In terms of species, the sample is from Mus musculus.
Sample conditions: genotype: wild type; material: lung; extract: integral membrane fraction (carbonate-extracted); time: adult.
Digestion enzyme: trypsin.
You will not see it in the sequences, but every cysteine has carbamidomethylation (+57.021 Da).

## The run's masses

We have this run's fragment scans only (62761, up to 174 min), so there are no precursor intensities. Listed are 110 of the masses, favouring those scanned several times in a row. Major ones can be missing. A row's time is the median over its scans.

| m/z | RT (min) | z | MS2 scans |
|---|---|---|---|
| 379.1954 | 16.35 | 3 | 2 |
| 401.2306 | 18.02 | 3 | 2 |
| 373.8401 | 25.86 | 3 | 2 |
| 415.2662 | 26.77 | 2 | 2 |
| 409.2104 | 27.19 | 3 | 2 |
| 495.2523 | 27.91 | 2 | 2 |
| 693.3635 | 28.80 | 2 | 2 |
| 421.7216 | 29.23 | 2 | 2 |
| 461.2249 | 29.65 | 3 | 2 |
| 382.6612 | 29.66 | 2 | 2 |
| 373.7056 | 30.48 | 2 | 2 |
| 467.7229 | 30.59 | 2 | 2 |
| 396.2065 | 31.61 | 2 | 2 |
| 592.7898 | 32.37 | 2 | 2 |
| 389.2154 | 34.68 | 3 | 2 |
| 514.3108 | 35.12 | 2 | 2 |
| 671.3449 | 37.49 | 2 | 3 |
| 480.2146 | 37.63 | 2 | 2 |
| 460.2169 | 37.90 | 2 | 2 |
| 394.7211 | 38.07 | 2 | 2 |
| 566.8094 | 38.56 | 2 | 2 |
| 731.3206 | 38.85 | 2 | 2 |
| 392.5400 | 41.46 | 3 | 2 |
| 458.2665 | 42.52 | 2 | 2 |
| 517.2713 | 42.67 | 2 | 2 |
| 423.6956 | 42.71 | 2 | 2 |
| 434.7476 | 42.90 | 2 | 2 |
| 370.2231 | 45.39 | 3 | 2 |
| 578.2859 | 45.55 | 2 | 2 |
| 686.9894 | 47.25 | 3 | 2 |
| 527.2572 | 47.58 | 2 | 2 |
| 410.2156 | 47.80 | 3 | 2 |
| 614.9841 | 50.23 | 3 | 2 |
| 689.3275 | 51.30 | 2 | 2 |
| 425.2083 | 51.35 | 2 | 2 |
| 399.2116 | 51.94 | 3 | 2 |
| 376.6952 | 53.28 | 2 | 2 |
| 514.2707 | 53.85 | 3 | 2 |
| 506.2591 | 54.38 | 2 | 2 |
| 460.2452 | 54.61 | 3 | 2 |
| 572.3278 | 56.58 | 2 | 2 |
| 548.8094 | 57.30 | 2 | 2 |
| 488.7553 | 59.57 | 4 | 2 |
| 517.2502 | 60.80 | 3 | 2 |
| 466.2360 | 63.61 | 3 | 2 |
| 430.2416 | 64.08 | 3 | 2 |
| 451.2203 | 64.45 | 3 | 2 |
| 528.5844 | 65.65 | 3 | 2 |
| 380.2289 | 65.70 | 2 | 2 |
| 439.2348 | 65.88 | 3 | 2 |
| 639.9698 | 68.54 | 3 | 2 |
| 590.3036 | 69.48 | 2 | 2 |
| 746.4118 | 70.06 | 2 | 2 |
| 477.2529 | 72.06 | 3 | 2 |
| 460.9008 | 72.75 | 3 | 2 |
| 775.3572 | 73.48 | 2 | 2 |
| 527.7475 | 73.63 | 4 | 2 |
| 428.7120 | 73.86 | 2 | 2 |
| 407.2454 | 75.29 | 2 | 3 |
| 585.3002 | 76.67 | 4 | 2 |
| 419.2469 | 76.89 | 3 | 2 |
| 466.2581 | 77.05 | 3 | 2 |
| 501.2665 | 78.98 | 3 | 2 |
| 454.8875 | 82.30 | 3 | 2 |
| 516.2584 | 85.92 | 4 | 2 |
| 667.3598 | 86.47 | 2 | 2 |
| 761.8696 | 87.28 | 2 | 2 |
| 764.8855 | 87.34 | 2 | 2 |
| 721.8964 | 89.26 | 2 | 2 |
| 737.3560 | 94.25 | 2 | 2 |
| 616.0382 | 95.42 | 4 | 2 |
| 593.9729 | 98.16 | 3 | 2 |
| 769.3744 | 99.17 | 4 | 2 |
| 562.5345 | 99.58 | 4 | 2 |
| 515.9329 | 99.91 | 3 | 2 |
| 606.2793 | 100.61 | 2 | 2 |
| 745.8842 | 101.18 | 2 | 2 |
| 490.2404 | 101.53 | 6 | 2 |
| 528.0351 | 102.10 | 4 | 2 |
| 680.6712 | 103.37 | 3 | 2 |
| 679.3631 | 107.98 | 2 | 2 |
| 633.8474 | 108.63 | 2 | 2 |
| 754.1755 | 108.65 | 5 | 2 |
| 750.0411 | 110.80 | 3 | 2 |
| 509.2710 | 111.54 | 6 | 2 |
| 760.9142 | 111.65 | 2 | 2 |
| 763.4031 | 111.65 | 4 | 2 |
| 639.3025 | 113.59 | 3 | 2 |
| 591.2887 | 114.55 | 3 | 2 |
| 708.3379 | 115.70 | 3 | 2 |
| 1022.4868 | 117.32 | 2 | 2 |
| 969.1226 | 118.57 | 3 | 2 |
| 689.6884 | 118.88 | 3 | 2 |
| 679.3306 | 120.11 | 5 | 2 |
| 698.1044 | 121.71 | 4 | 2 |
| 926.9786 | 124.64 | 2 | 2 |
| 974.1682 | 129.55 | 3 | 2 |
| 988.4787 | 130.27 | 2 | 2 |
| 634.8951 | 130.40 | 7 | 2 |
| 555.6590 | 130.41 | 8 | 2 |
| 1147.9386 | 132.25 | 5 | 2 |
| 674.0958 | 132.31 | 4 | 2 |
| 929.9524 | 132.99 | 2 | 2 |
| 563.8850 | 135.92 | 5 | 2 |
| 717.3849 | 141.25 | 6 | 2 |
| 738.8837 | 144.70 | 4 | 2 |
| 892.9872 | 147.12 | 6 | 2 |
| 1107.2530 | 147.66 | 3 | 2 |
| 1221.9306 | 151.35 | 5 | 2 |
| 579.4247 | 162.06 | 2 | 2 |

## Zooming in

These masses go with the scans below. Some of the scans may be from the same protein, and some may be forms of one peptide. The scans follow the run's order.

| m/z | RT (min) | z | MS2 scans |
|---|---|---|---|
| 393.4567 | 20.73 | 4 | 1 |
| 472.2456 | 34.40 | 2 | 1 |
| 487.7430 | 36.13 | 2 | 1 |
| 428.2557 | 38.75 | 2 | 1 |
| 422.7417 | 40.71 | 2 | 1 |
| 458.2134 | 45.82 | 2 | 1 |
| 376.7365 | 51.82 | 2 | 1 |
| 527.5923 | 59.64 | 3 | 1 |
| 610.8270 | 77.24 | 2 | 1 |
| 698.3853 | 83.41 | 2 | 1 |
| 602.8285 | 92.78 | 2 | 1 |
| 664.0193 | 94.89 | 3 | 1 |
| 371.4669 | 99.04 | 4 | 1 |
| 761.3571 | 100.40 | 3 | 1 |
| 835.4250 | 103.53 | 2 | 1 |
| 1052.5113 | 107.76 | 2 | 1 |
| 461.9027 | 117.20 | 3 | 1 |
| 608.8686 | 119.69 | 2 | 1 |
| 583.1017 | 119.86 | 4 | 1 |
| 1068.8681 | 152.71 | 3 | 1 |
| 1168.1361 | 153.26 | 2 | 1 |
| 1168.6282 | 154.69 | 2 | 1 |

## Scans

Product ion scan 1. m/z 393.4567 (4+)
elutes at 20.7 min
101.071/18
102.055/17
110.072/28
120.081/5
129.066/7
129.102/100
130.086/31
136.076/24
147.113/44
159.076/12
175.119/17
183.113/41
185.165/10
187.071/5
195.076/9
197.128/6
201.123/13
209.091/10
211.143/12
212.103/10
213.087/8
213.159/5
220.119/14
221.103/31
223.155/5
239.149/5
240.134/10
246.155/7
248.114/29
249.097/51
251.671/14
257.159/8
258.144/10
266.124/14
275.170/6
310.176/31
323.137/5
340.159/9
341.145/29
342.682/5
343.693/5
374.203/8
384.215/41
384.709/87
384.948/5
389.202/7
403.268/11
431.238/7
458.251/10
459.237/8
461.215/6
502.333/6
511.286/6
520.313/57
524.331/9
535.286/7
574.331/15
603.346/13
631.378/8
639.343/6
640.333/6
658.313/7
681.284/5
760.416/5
Peak labels: none made
Putative peptide: not identified

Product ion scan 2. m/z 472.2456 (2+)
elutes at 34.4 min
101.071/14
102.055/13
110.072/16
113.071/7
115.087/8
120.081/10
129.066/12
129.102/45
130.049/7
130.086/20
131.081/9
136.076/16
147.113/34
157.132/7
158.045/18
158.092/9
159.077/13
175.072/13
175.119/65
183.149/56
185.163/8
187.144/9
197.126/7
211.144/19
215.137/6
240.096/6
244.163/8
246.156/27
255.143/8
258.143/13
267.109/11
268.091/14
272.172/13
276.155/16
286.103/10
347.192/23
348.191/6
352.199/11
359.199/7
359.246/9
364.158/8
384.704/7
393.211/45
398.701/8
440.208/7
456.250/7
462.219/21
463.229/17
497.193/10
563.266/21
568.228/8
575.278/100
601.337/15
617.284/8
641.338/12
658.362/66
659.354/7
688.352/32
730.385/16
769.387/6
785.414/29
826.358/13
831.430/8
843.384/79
Peak labels: y5 at 575.278, y1 at 175.119, y7^2 at 393.211, y6 at 688.352, y7 at 785.414, y2 at 272.172, b2 at 159.077, E immonium at 102.055, y1-NH3 at 158.092, a2 at 131.081, y2-NH3 at 255.143, b5 at 456.250, y3 at 359.199, y7-NH3^2 at 384.704, b8 at 769.387
Putative peptide: GTPISESPR
Match probability: 0.99

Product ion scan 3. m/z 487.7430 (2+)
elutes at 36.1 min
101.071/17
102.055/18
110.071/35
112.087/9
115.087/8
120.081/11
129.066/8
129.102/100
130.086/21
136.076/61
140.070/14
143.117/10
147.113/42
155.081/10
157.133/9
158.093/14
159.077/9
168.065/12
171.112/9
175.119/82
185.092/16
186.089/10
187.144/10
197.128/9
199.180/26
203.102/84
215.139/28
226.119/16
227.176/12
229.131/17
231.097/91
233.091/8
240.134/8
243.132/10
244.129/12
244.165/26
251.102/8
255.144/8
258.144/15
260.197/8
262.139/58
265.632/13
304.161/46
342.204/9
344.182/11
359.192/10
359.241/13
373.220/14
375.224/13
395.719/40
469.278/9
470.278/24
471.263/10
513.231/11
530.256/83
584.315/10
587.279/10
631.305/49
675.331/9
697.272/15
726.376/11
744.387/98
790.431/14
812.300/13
Peak labels: y6 at 744.387, b2 at 231.097, a2 at 203.102, y4 at 530.256, y1 at 175.119, y5 at 631.305, y2 at 304.161, E immonium at 102.055, y1-NH3 at 158.093, y4^2 at 265.632, b3 at 344.182, y6-H2O at 726.376, y4-NH3 at 513.231, R-NH3 immonium at 112.087
Putative peptide: TELTPEER
Match probability: 0.99

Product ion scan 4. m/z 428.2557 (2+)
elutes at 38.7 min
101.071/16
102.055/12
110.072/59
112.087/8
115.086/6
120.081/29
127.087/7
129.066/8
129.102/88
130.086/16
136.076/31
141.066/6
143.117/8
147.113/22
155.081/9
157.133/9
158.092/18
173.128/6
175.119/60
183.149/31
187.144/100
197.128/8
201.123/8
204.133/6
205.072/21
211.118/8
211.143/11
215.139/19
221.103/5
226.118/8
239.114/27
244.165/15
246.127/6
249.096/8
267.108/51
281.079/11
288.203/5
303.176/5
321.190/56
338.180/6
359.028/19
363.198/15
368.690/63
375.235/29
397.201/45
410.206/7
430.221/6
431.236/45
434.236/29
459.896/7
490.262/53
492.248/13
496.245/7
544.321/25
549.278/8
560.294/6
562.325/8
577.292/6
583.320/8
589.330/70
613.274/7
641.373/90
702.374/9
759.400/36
Peak labels: a2 at 187.144, y5 at 641.373, y1 at 175.119, y5^2 at 321.190, y3 at 431.236, y4 at 544.321, b2 at 215.139, y1-NH3 at 158.092, Q immonium at 101.071, R-NH3 immonium at 112.087, b2-H2O at 197.128, y2 at 303.176
Putative peptide: TIPIQQR
Match probability: 0.98

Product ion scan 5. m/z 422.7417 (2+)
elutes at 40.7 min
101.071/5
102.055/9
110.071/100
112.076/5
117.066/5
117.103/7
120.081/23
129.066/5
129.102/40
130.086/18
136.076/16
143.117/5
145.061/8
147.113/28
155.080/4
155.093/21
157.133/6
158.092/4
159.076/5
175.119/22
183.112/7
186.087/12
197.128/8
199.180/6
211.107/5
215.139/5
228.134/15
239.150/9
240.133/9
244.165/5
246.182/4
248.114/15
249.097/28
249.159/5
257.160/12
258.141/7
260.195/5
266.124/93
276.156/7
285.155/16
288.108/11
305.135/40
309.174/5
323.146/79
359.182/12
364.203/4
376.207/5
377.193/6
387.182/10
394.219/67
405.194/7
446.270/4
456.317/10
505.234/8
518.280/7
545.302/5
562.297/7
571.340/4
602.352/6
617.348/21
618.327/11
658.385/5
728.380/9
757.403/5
Peak labels: y1-H2O at 129.102, y1 at 147.113, y5 at 617.348, y1-NH3 at 130.086, b2 at 228.134, y3-H2O at 387.182, E immonium at 102.055, y6-NH3 at 728.380, y2-H2O at 258.141, y2 at 276.156, y4 at 518.280, y3 at 405.194, Q immonium at 101.071, b2-NH3 at 211.107, y6-H2O^2 at 364.203
Putative peptide: VQVLEEK
Match probability: 0.90

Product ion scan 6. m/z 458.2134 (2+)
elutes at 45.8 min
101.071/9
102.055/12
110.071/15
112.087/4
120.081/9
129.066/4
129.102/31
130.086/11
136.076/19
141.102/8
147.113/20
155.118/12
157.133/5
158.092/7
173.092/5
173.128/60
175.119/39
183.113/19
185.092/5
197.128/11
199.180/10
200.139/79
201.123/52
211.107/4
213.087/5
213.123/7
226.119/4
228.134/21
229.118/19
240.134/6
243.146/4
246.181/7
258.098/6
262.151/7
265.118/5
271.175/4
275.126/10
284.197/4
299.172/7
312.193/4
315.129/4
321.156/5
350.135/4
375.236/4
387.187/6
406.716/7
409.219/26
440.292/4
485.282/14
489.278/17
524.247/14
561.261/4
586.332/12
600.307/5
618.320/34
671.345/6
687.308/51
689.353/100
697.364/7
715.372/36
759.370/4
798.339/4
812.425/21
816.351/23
Peak labels: a2 at 201.123, y5 at 687.308, y1 at 175.119, y3 at 409.219, y6 at 816.351, b2 at 229.118, Y immonium at 136.076, y4 at 524.247, E immonium at 102.055, y1-NH3 at 158.092, y2-NH3 at 321.156, b2-H2O at 211.107, y6-H2O at 798.339, int. YDA at 350.135, R-NH3 immonium at 112.087
Putative peptide: VEYDAYR
Match probability: 0.99

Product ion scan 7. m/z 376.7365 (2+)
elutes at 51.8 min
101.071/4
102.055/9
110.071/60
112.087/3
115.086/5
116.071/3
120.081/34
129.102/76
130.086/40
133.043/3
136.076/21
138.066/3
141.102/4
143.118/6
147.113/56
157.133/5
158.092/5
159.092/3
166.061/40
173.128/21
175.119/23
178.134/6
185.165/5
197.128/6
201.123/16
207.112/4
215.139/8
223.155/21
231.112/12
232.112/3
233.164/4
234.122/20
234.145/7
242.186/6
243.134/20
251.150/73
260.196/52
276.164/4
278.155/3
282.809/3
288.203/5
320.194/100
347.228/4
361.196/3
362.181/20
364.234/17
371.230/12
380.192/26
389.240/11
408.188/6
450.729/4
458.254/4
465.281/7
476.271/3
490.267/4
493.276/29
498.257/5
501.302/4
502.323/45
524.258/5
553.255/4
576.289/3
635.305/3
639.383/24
Peak labels: none made
Putative peptide: no confident match

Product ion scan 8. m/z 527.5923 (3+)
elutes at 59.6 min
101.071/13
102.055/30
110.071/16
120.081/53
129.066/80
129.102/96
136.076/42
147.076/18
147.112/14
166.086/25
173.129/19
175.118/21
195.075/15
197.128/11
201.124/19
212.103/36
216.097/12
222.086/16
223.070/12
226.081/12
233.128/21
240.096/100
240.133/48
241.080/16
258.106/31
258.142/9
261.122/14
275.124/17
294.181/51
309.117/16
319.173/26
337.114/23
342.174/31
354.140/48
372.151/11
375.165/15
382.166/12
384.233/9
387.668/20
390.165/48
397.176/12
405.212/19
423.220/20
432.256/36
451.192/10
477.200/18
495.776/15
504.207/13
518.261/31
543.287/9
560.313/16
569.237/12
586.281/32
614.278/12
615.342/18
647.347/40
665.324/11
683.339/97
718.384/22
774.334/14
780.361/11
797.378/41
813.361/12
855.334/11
Peak labels: y6 at 647.347, y4 at 432.256, y3 at 319.173, y7 at 718.384, y1 at 175.118, b7-H2O^2 at 387.668, b4 at 477.200, b2 at 275.124, H immonium at 110.071, y5 at 560.313, b7-H2O at 774.334, Q immonium at 101.071, y5-NH3 at 543.287
Putative peptide: HHMALDSAASQLSGR
Match probability: 0.99

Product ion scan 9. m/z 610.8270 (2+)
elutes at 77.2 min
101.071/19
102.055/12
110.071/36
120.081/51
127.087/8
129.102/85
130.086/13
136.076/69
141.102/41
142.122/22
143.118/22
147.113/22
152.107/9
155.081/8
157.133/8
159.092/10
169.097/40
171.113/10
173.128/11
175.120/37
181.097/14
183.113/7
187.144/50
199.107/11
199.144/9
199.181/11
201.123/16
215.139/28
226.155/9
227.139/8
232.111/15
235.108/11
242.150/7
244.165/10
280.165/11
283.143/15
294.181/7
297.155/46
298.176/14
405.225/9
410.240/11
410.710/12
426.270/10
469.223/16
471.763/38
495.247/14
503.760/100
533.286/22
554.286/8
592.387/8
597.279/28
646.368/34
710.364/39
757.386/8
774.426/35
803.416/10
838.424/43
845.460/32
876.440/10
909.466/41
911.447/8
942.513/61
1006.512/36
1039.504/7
Peak labels: y8^2 at 503.760, y8-CH4SO at 942.513, F immonium at 120.081, a2 at 187.144, int. PAQ at 297.155, y6 at 838.424, y7 at 909.466, y5 at 710.364, y8-CH4SO^2 at 471.763, y1 at 175.120, y8 at 1006.512, y6-CH4SO at 774.426, y5-CH4SO at 646.368, y7-CH4SO at 845.460, y4 at 597.279, b2 at 215.139, y4-CH4SO at 533.286, Q immonium at 101.071, y3 at 469.223, y8-NH3^2 at 495.247, int. PAQL at 410.240, y3-CH4SO at 405.225, y9^2 at 554.286, b3-H2O at 294.181
Putative peptide: LTPAQLQFM[+15.9949]R
Match probability: 0.99

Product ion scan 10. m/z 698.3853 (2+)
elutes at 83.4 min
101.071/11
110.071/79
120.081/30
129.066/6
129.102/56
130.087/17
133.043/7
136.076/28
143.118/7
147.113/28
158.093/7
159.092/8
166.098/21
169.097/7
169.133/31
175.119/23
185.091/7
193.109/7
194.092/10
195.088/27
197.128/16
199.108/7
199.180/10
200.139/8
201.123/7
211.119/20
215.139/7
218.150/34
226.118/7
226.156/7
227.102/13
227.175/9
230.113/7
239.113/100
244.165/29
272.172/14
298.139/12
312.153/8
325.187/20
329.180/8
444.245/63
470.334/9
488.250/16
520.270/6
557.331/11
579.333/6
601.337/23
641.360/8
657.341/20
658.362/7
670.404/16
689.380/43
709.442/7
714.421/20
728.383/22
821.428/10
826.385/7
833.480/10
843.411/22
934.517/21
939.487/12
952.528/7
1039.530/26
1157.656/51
Peak labels: b2 at 239.113, H immonium at 110.071, y4 at 444.245, y1-H2O at 129.102, y10 at 1157.656, parent-H2O^2 at 689.380, y2 at 218.150, int. PV-CO at 169.133, y1 at 147.113, Y immonium at 136.076, int. PVQYL at 601.337, b8-H2O at 934.517, int. PVQYLL at 714.421, a2 at 211.119, int. PVQ at 325.187, y1-NH3 at 130.087, int. PV at 197.128, y6 at 670.404, int. PVQY at 488.250, int. PE at 227.102, int. PEA at 298.139, y5 at 557.331, Q immonium at 101.071, int. LL-CO at 199.180, y7 at 833.480, b7-H2O at 821.428, int. LL at 227.175, y3-H2O at 329.180, y2-H2O at 200.139, int. TP at 199.108, b8 at 952.528, y2-NH3 at 201.123, y10^2 at 579.333
Putative peptide: HTPVQYLLPEAK
Match probability: 0.99

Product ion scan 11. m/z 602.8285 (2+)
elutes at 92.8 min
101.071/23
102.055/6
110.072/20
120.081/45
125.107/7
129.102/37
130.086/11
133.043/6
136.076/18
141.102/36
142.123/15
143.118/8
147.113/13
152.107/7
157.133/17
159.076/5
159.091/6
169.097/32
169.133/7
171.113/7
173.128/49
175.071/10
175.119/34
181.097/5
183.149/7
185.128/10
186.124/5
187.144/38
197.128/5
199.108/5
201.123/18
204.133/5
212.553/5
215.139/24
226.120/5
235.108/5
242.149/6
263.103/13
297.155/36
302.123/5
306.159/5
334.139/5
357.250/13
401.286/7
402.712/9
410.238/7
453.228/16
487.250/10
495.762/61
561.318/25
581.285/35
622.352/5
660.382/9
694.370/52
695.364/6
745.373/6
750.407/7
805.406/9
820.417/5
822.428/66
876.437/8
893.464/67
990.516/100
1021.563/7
Compared with scan 9, the neutral mass is about 16.00 Da lighter. The peaks in common include that scan's b2 and y1. Moved by the same mass: scan 9's y3 to 453.228, y4 to 581.285, y5 to 694.370, y6 to 822.428, y7 to 893.464.
Peak labels: y8 at 990.516, y7 at 893.464, y6 at 822.428, y8^2 at 495.762, y5 at 694.370, F immonium at 120.081, a2 at 187.144, int. PA-CO at 141.102, int. PAQ at 297.155, y4 at 581.285, y1 at 175.119, int. PA at 169.097, b2 at 215.139, Q immonium at 101.071, y3 at 453.228, y8-NH3^2 at 487.250, y6-NH3 at 805.406, y7-NH3 at 876.437, int. PAQL at 410.238, int. TP-CO at 171.113, int. QL at 242.149, y2 at 306.159, int. TP-H2O at 181.097, b2-H2O at 197.128, int. TP at 199.108
Putative peptide: LTPAQLQFMR
Match probability: 0.99

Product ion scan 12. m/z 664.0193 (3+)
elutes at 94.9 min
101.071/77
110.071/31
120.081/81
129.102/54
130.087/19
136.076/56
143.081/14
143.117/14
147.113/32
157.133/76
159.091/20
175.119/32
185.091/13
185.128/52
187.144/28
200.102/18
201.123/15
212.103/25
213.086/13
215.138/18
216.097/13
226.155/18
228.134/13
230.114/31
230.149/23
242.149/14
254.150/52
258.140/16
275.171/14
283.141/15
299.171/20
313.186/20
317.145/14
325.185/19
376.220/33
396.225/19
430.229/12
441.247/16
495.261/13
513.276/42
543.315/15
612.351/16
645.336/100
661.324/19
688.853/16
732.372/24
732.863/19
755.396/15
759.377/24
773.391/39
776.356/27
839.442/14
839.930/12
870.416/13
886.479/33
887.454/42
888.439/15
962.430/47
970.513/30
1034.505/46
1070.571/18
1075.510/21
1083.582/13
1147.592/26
Peak labels: F immonium at 120.081, Q immonium at 101.071, a2 at 157.133, y1-H2O at 129.102, b2 at 185.128, y8 at 1034.505, y7 at 887.454, y4 at 513.276, y3 at 376.220, y1 at 147.113, H immonium at 110.071, y8-CH4SO at 970.513, y9 at 1147.592, y12^2 at 732.372, y6 at 759.377, b3 at 313.186, y1-NH3 at 130.087, b4-H2O at 396.225, y5 at 612.351, y11^2 at 688.853, y2-NH3 at 258.140, y14^2 at 839.442, y2 at 275.171, int. STQ at 317.145, y4-H2O at 495.261, y7-NH3 at 870.416, int. QTLS at 430.229
Putative peptide: LAQTLSTQLFQM[+15.9949]VHTQK
Match probability: 0.99

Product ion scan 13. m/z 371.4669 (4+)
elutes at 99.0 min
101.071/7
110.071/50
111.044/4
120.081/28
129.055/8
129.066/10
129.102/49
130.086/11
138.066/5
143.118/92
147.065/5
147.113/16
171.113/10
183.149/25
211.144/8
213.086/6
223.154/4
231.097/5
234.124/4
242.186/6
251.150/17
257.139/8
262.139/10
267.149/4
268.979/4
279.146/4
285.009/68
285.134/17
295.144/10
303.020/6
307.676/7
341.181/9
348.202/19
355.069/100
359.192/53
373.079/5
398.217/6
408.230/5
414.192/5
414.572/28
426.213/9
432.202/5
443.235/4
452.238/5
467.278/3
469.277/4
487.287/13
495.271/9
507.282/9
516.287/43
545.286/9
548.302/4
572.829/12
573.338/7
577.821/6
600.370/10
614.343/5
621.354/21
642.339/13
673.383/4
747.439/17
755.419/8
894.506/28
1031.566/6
Peak labels: y3 at 359.192, H immonium at 110.071, y1-H2O at 129.102, y8^2 at 516.287, F immonium at 120.081, y10^3 at 414.572, y7 at 894.506, y10^2 at 621.354, int. PLH at 348.202, y6 at 747.439, y1 at 147.113, y4 at 487.287, int. PLHFF at 642.339, y9^2 at 572.829, y1-NH3 at 130.086, y2 at 262.139, b2 at 129.066, y5 at 600.370, y8-H2O^2 at 507.282, int. PLHF at 495.271, int. LHFF at 545.286, y3-H2O at 341.181, int. PLHFFI at 755.419, a2 at 101.071, int. LHF at 398.217, y8 at 1031.566, int. HFF at 432.202, int. FFI at 408.230, y4-H2O at 469.277
Putative peptide: AGLPLHFFIKPDK
Match probability: 0.99

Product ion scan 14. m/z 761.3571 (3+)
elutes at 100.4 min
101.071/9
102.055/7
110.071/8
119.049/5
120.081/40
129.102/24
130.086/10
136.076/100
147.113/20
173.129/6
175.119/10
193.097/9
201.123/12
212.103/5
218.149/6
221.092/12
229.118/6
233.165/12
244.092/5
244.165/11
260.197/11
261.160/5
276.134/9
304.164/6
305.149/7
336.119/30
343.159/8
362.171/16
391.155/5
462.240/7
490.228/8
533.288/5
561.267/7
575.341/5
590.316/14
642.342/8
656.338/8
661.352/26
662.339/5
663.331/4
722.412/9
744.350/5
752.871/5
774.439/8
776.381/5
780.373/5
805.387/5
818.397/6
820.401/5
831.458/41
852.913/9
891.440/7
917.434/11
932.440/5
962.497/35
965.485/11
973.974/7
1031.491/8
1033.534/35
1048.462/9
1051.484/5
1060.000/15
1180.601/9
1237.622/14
Peak labels: Y immonium at 136.076, F immonium at 120.081, b3 at 336.119, y1-H2O at 129.102, y1 at 147.113, y19^2 at 1060.000, b2 at 221.092, int. DL-CO at 201.123, y2 at 260.197, y16^2 at 917.434, y8 at 965.485, y1-NH3 at 130.086, Q immonium at 101.071, y6 at 722.412, y15^2 at 852.913, a2 at 193.097, y18^2 at 1031.491, y17^2 at 973.974, E immonium at 102.055, int. DL at 229.118, int. NE at 244.092, y5 at 575.341, y19-NH3^2 at 1051.484, b7 at 805.387
Putative peptide: YGDLEARPDDGQNEFSDIIK
Match probability: 0.99

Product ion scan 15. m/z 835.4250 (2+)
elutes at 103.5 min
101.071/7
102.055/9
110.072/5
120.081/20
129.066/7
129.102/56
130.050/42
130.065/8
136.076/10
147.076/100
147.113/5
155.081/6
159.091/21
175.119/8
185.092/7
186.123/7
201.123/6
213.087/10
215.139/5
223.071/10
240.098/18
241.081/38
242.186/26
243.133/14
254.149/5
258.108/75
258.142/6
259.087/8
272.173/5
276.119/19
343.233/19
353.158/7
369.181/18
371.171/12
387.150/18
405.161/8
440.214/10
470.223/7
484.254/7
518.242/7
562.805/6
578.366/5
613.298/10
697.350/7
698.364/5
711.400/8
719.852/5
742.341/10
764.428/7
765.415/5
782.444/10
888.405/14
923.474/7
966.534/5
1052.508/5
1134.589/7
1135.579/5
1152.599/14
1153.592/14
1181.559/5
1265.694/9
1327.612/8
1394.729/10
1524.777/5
Peak labels: y1 at 147.076, y2-H2O at 258.108, y1-NH3 at 130.050, b2 at 242.186, W immonium at 159.091, y2 at 276.119, b3 at 343.233, y3-H2O at 387.150, b11 at 1152.599, y7 at 888.405, int. LE at 243.133, int. PSW at 371.171, b8 at 782.444, int. PGVDA at 440.214, int. PSWLE at 613.298, b13 at 1394.729, int. PSWLEE at 742.341, b12 at 1265.694, E immonium at 102.055, b7 at 711.400, y12 at 1327.612, y3 at 405.161, Q immonium at 101.071, int. PS at 185.092, int. PSWL at 484.254, b8-H2O at 764.428, int. PSW-H2O at 353.158, y1-H2O at 129.066, b11-H2O at 1134.589, y4 at 518.242, int. PG at 155.081, int. LE-CO at 215.139, b10 at 966.534, int. PGV at 254.149, b11-NH3 at 1135.579, b6-H2O at 578.366, b8-NH3 at 765.415
Putative peptide: LKTPGVDAPSWLEEQ
Match probability: 0.99

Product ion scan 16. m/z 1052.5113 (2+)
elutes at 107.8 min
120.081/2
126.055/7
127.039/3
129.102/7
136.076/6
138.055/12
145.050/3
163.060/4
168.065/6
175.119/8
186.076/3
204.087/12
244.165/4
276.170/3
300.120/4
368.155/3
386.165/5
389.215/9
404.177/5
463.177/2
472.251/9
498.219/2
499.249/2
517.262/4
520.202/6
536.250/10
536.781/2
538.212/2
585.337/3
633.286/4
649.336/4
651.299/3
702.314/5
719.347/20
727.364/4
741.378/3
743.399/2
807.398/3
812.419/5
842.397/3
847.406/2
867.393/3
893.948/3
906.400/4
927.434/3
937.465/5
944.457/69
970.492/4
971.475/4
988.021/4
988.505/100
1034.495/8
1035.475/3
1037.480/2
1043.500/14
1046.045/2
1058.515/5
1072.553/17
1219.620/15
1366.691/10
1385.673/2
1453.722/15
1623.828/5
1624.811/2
Peak labels: y8 at 944.457, y6 at 719.347, y9 at 1072.553, y12 at 1453.722, y10 at 1219.620, parent-H2O^2 at 1043.500, y11 at 1366.691, y1 at 175.119, b5-H2O at 520.202, Y immonium at 136.076, y16^2 at 937.465, y14^2 at 812.419, y14 at 1623.828, y6-NH3 at 702.314, y12^2 at 727.364, b3-H2O at 300.120, b6-H2O at 633.286, y15^2 at 893.948, int. FK at 276.170, y8-NH3 at 927.434, b8-H2O at 867.393, b6 at 651.299, y9^2 at 536.781, b5 at 538.212, b4-H2O at 463.177, b12 at 1385.673, y7 at 847.406, F immonium at 120.081
Putative peptide: ETSYGLSFFKPQPGNFER
Match probability: 0.99

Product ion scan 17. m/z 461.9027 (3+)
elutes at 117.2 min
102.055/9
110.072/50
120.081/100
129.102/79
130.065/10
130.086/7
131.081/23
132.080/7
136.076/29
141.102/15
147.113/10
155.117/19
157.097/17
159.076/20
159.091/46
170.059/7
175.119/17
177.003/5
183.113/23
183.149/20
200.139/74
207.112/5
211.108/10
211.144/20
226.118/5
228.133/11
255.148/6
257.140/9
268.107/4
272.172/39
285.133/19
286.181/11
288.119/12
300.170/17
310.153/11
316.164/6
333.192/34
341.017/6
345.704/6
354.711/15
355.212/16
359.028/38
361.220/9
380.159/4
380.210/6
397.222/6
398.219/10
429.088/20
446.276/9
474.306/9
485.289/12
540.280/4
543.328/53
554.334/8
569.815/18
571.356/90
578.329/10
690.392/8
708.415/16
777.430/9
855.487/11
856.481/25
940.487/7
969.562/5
Peak labels: F immonium at 120.081, a2 at 129.102, y4 at 543.328, W immonium at 159.091, y2 at 333.192, Y immonium at 136.076, b2 at 157.097, int. SAE at 288.119, y1 at 147.113, E immonium at 102.055, y6 at 777.430, y3 at 446.276, y5 at 690.392, y1-NH3 at 130.086, y7 at 940.487, y2-NH3 at 316.164, y6-H2O^2 at 380.210, int. PLW at 397.222, y5^2 at 345.704, b3-H2O at 226.118
Putative peptide: GVSAEYSFPLWK
Match probability: 0.99
Likely interfering peptide: NLWLFHPIVSR (3+), giving y1 at 175.119, b2 at 228.133, y3 at 361.220, y4 at 474.306, y5 at 571.356, y6 at 708.415, y7 at 855.487

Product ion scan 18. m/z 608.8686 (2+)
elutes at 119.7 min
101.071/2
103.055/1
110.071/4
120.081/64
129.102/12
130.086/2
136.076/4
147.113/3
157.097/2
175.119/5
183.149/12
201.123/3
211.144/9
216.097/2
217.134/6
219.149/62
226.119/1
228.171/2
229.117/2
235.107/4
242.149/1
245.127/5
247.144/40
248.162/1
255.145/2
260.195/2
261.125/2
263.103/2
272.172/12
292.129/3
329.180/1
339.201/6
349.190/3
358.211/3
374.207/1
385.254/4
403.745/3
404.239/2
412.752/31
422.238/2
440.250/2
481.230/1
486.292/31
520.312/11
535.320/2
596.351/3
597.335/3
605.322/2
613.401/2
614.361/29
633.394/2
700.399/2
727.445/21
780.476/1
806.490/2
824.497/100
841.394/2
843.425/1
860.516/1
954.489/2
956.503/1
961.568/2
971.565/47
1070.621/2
Peak labels: a2 at 129.102, y4 at 520.312, b4-H2O at 339.201, Y immonium at 136.076, y1 at 147.113, b2 at 157.097, b10 at 1070.621, y8 at 961.568, y1-NH3 at 130.086, y2 at 260.195, a3 at 228.171, y5 at 633.394, y7 at 860.516
Putative peptide: GVVTNLIPYLK
Match probability: 0.90
Likely interfering peptide: FVFPLQTIPR (2+), giving y1 at 175.119, b2 at 247.144, y2 at 272.172, y3 at 385.254, y5 at 614.361, y6 at 727.445, y7 at 824.497, y8 at 971.565

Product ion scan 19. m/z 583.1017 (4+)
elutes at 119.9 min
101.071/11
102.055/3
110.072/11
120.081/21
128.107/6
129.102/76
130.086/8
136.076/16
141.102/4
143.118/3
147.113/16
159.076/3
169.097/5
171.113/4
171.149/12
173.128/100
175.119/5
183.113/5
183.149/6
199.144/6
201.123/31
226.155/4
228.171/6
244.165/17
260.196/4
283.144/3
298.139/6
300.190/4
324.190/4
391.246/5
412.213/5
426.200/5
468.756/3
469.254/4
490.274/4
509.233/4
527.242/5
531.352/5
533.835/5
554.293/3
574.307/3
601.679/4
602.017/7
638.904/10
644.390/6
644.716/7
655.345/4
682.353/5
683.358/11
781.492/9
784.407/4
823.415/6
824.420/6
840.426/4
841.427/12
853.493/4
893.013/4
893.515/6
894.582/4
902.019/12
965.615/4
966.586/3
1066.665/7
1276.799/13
Peak labels: none made
Putative peptide: unassigned

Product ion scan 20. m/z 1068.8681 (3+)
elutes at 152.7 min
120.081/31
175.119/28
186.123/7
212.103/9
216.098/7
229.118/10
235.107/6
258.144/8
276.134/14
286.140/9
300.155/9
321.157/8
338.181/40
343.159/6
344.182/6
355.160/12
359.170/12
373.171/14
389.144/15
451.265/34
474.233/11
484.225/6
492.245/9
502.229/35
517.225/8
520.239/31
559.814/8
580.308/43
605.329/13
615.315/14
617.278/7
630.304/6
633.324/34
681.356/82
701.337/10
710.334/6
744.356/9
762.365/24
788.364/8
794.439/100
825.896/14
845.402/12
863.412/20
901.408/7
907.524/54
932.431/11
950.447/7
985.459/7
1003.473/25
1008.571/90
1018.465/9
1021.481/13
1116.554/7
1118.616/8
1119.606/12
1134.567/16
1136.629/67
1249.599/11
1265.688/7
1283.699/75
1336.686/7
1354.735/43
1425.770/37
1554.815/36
Peak labels: y6 at 794.439, y8 at 1008.571, y5 at 681.356, y10 at 1283.699, y9 at 1136.629, y7 at 907.524, y11 at 1354.735, y4 at 580.308, y2 at 338.181, y12 at 1425.770, y13 at 1554.815, b5-H2O at 502.229, b6 at 633.324, y3 at 451.265, b5 at 520.239, F immonium at 120.081, y1 at 175.119, b10-H2O at 1003.473, b7 at 762.365, b8 at 863.412, b11 at 1134.567, b6-H2O at 615.315, int. FQ at 276.134, b4 at 373.171, b10 at 1021.481, a6 at 605.329, y9-NH3 at 1119.606, b8-H2O at 845.402, b4-H2O at 355.160, b9-H2O at 932.431, b12 at 1249.599, int. LD at 229.118, a5 at 492.245, int. ALD at 300.155, b7-H2O at 744.356, b3 at 286.140, a3 at 258.144, y9-H2O at 1118.616, y2-NH3 at 321.157, y9-H2O^2 at 559.814, b9 at 950.447, y10-H2O at 1265.688, int. TN at 216.098, b11-H2O at 1116.554, int. NVE at 343.159, int. SF at 235.107, int. IET at 344.182
Putative peptide: N[+0.9840]GLSFIETSALDSTNVEAAFQTILTEIYR
Match probability: 0.99

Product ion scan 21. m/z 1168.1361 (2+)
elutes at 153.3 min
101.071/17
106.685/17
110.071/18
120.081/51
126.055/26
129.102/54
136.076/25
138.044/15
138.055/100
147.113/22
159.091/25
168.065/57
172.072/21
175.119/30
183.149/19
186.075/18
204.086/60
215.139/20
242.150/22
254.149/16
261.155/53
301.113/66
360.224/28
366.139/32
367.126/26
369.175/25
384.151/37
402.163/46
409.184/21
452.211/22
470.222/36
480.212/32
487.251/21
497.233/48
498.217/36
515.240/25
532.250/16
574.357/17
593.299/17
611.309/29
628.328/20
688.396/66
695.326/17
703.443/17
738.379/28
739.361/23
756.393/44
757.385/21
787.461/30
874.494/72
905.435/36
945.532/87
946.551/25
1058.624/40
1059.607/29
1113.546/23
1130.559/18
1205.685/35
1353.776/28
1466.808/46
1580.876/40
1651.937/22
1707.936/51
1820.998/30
Peak labels: y9 at 945.532, y8 at 874.494, y6 at 688.396, b3 at 301.113, y1-H2O at 129.102, y2 at 261.155, F immonium at 120.081, y16 at 1707.936, b5-H2O at 497.233, y13 at 1466.808, b4 at 402.163, b8 at 756.393, y10 at 1058.624, b4-H2O at 384.151, b5-NH3 at 498.217, y11 at 1205.685, y17 at 1820.998, y7 at 787.461, b6-NH3 at 611.309, b8-H2O at 738.379, y3 at 360.224, b5 at 515.240, b8-NH3 at 739.361, b11-NH3 at 1113.546, int. LGA at 242.150, y1 at 147.113, int. NFF at 409.184, b2 at 172.072, a5 at 487.251, b6 at 628.328, int. TL at 215.139, y5 at 574.357
Putative peptide: NGETLLGAINFFIASVNTLVNK
Match probability: 0.99

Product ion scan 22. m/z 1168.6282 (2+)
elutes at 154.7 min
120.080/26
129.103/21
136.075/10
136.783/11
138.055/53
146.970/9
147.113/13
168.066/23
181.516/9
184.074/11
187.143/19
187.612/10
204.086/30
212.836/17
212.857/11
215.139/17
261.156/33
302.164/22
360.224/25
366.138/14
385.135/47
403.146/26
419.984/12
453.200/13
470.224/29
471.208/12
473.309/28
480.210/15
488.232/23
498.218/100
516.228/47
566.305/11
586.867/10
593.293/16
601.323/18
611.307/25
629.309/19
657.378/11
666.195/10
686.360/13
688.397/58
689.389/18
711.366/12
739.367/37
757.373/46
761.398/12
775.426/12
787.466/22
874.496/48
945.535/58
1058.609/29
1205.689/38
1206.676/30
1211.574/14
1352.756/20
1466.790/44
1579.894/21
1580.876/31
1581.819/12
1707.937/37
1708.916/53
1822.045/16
Relative to scan 21, this peptide measures about 0.98 Da heavier. The peaks in common include scan 21's y6, y7, y8, y9, y10, y11, y13 and y16. Moved by the same mass: that scan's b4 to 403.146, b5 to 516.228, b6 to 629.309, b8 to 757.373.
Peak labels: b5-H2O at 498.218, y6 at 688.397, y9 at 945.535, y8 at 874.496, b5 at 516.228, b4-H2O at 385.135, b8 at 757.373, y13 at 1466.790, y11 at 1205.689, b8-H2O at 739.367, y16 at 1707.937, y2 at 261.156, y10 at 1058.609, y4 at 473.309, b4 at 403.146, F immonium at 120.080, y3 at 360.224, b6-H2O at 611.307, a5 at 488.232, y7 at 787.466, y1-H2O at 129.103, y14 at 1579.894, y12 at 1352.756, b6 at 629.309, int. TL-CO at 187.143, a6 at 601.323, int. TL at 215.139, y1 at 147.113
Putative peptide: N[+0.9840]GETLLGAINFFIASVNTLVNK
Match probability: 0.99

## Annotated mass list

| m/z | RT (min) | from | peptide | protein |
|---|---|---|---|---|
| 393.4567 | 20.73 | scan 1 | no label | - |
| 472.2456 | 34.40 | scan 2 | GTPISESPR | Utrn |
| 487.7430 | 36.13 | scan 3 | TELTPEER | Utrn |
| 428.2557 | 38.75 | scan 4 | TIPIQQR | Utrn |
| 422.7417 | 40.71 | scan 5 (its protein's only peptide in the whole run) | VQVLEEK | Emilin2 (rests on one peptide) |
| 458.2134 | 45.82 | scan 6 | VEYDAYR | Arfip1 |
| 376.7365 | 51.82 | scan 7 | no label | - |
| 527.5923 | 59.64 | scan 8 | HHMALDSAASQLSGR | Reep6 |
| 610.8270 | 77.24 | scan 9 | LTPAQLQFM[+15.9949]R | Coa3 |
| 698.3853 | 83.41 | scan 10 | HTPVQYLLPEAK | Ctdsp1 |
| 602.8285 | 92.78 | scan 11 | LTPAQLQFMR | Coa3 |
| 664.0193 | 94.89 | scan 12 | LAQTLSTQLFQM[+15.9949]VHTQK | Arfip1 |
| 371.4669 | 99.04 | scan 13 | AGLPLHFFIKPDK | Mpeg1 |
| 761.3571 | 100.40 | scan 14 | YGDLEARPDDGQNEFSDIIK | Utrn |
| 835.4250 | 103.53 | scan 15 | LKTPGVDAPSWLEEQ | Arfip1 |
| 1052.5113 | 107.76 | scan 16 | ETSYGLSFFKPQPGNFER | Samm50 |
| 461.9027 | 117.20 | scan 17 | GVSAEYSFPLWK | Samm50 |
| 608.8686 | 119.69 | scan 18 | GVVTNLIPYLK | Abcg4 |
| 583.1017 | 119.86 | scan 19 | no label | - |
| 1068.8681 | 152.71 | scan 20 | N[+0.9840]GLSFIETSALDSTNVEAAFQTILTEIYR | Rab11a |
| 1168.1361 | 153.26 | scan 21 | NGETLLGAINFFIASVNTLVNK | Arfip1 |
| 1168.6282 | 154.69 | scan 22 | N[+0.9840]GETLLGAINFFIASVNTLVNK | Arfip1 |

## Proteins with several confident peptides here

- Scans 2, 3, 4 and 14: 4 peptides of Utrophin (Utrn, E9Q6R7). These scans cover residues 4-23, 823-831, 1848-1854 and 2644-2651 of its 3430 residues.
- Scans 6, 12, 15, 21 and 22: 4 peptides of Arfaptin-1 (Arfip1, G5E8V9). These scans cover residues 178-194, 227-248, 265-271 and 359-373 of its 373 residues.
- Scans 16 and 17: 2 peptides of Sorting and assembly machinery component 50 homolog (Samm50, Q8BGH2). These scans cover residues 169-186 and 210-221 of its 469 residues.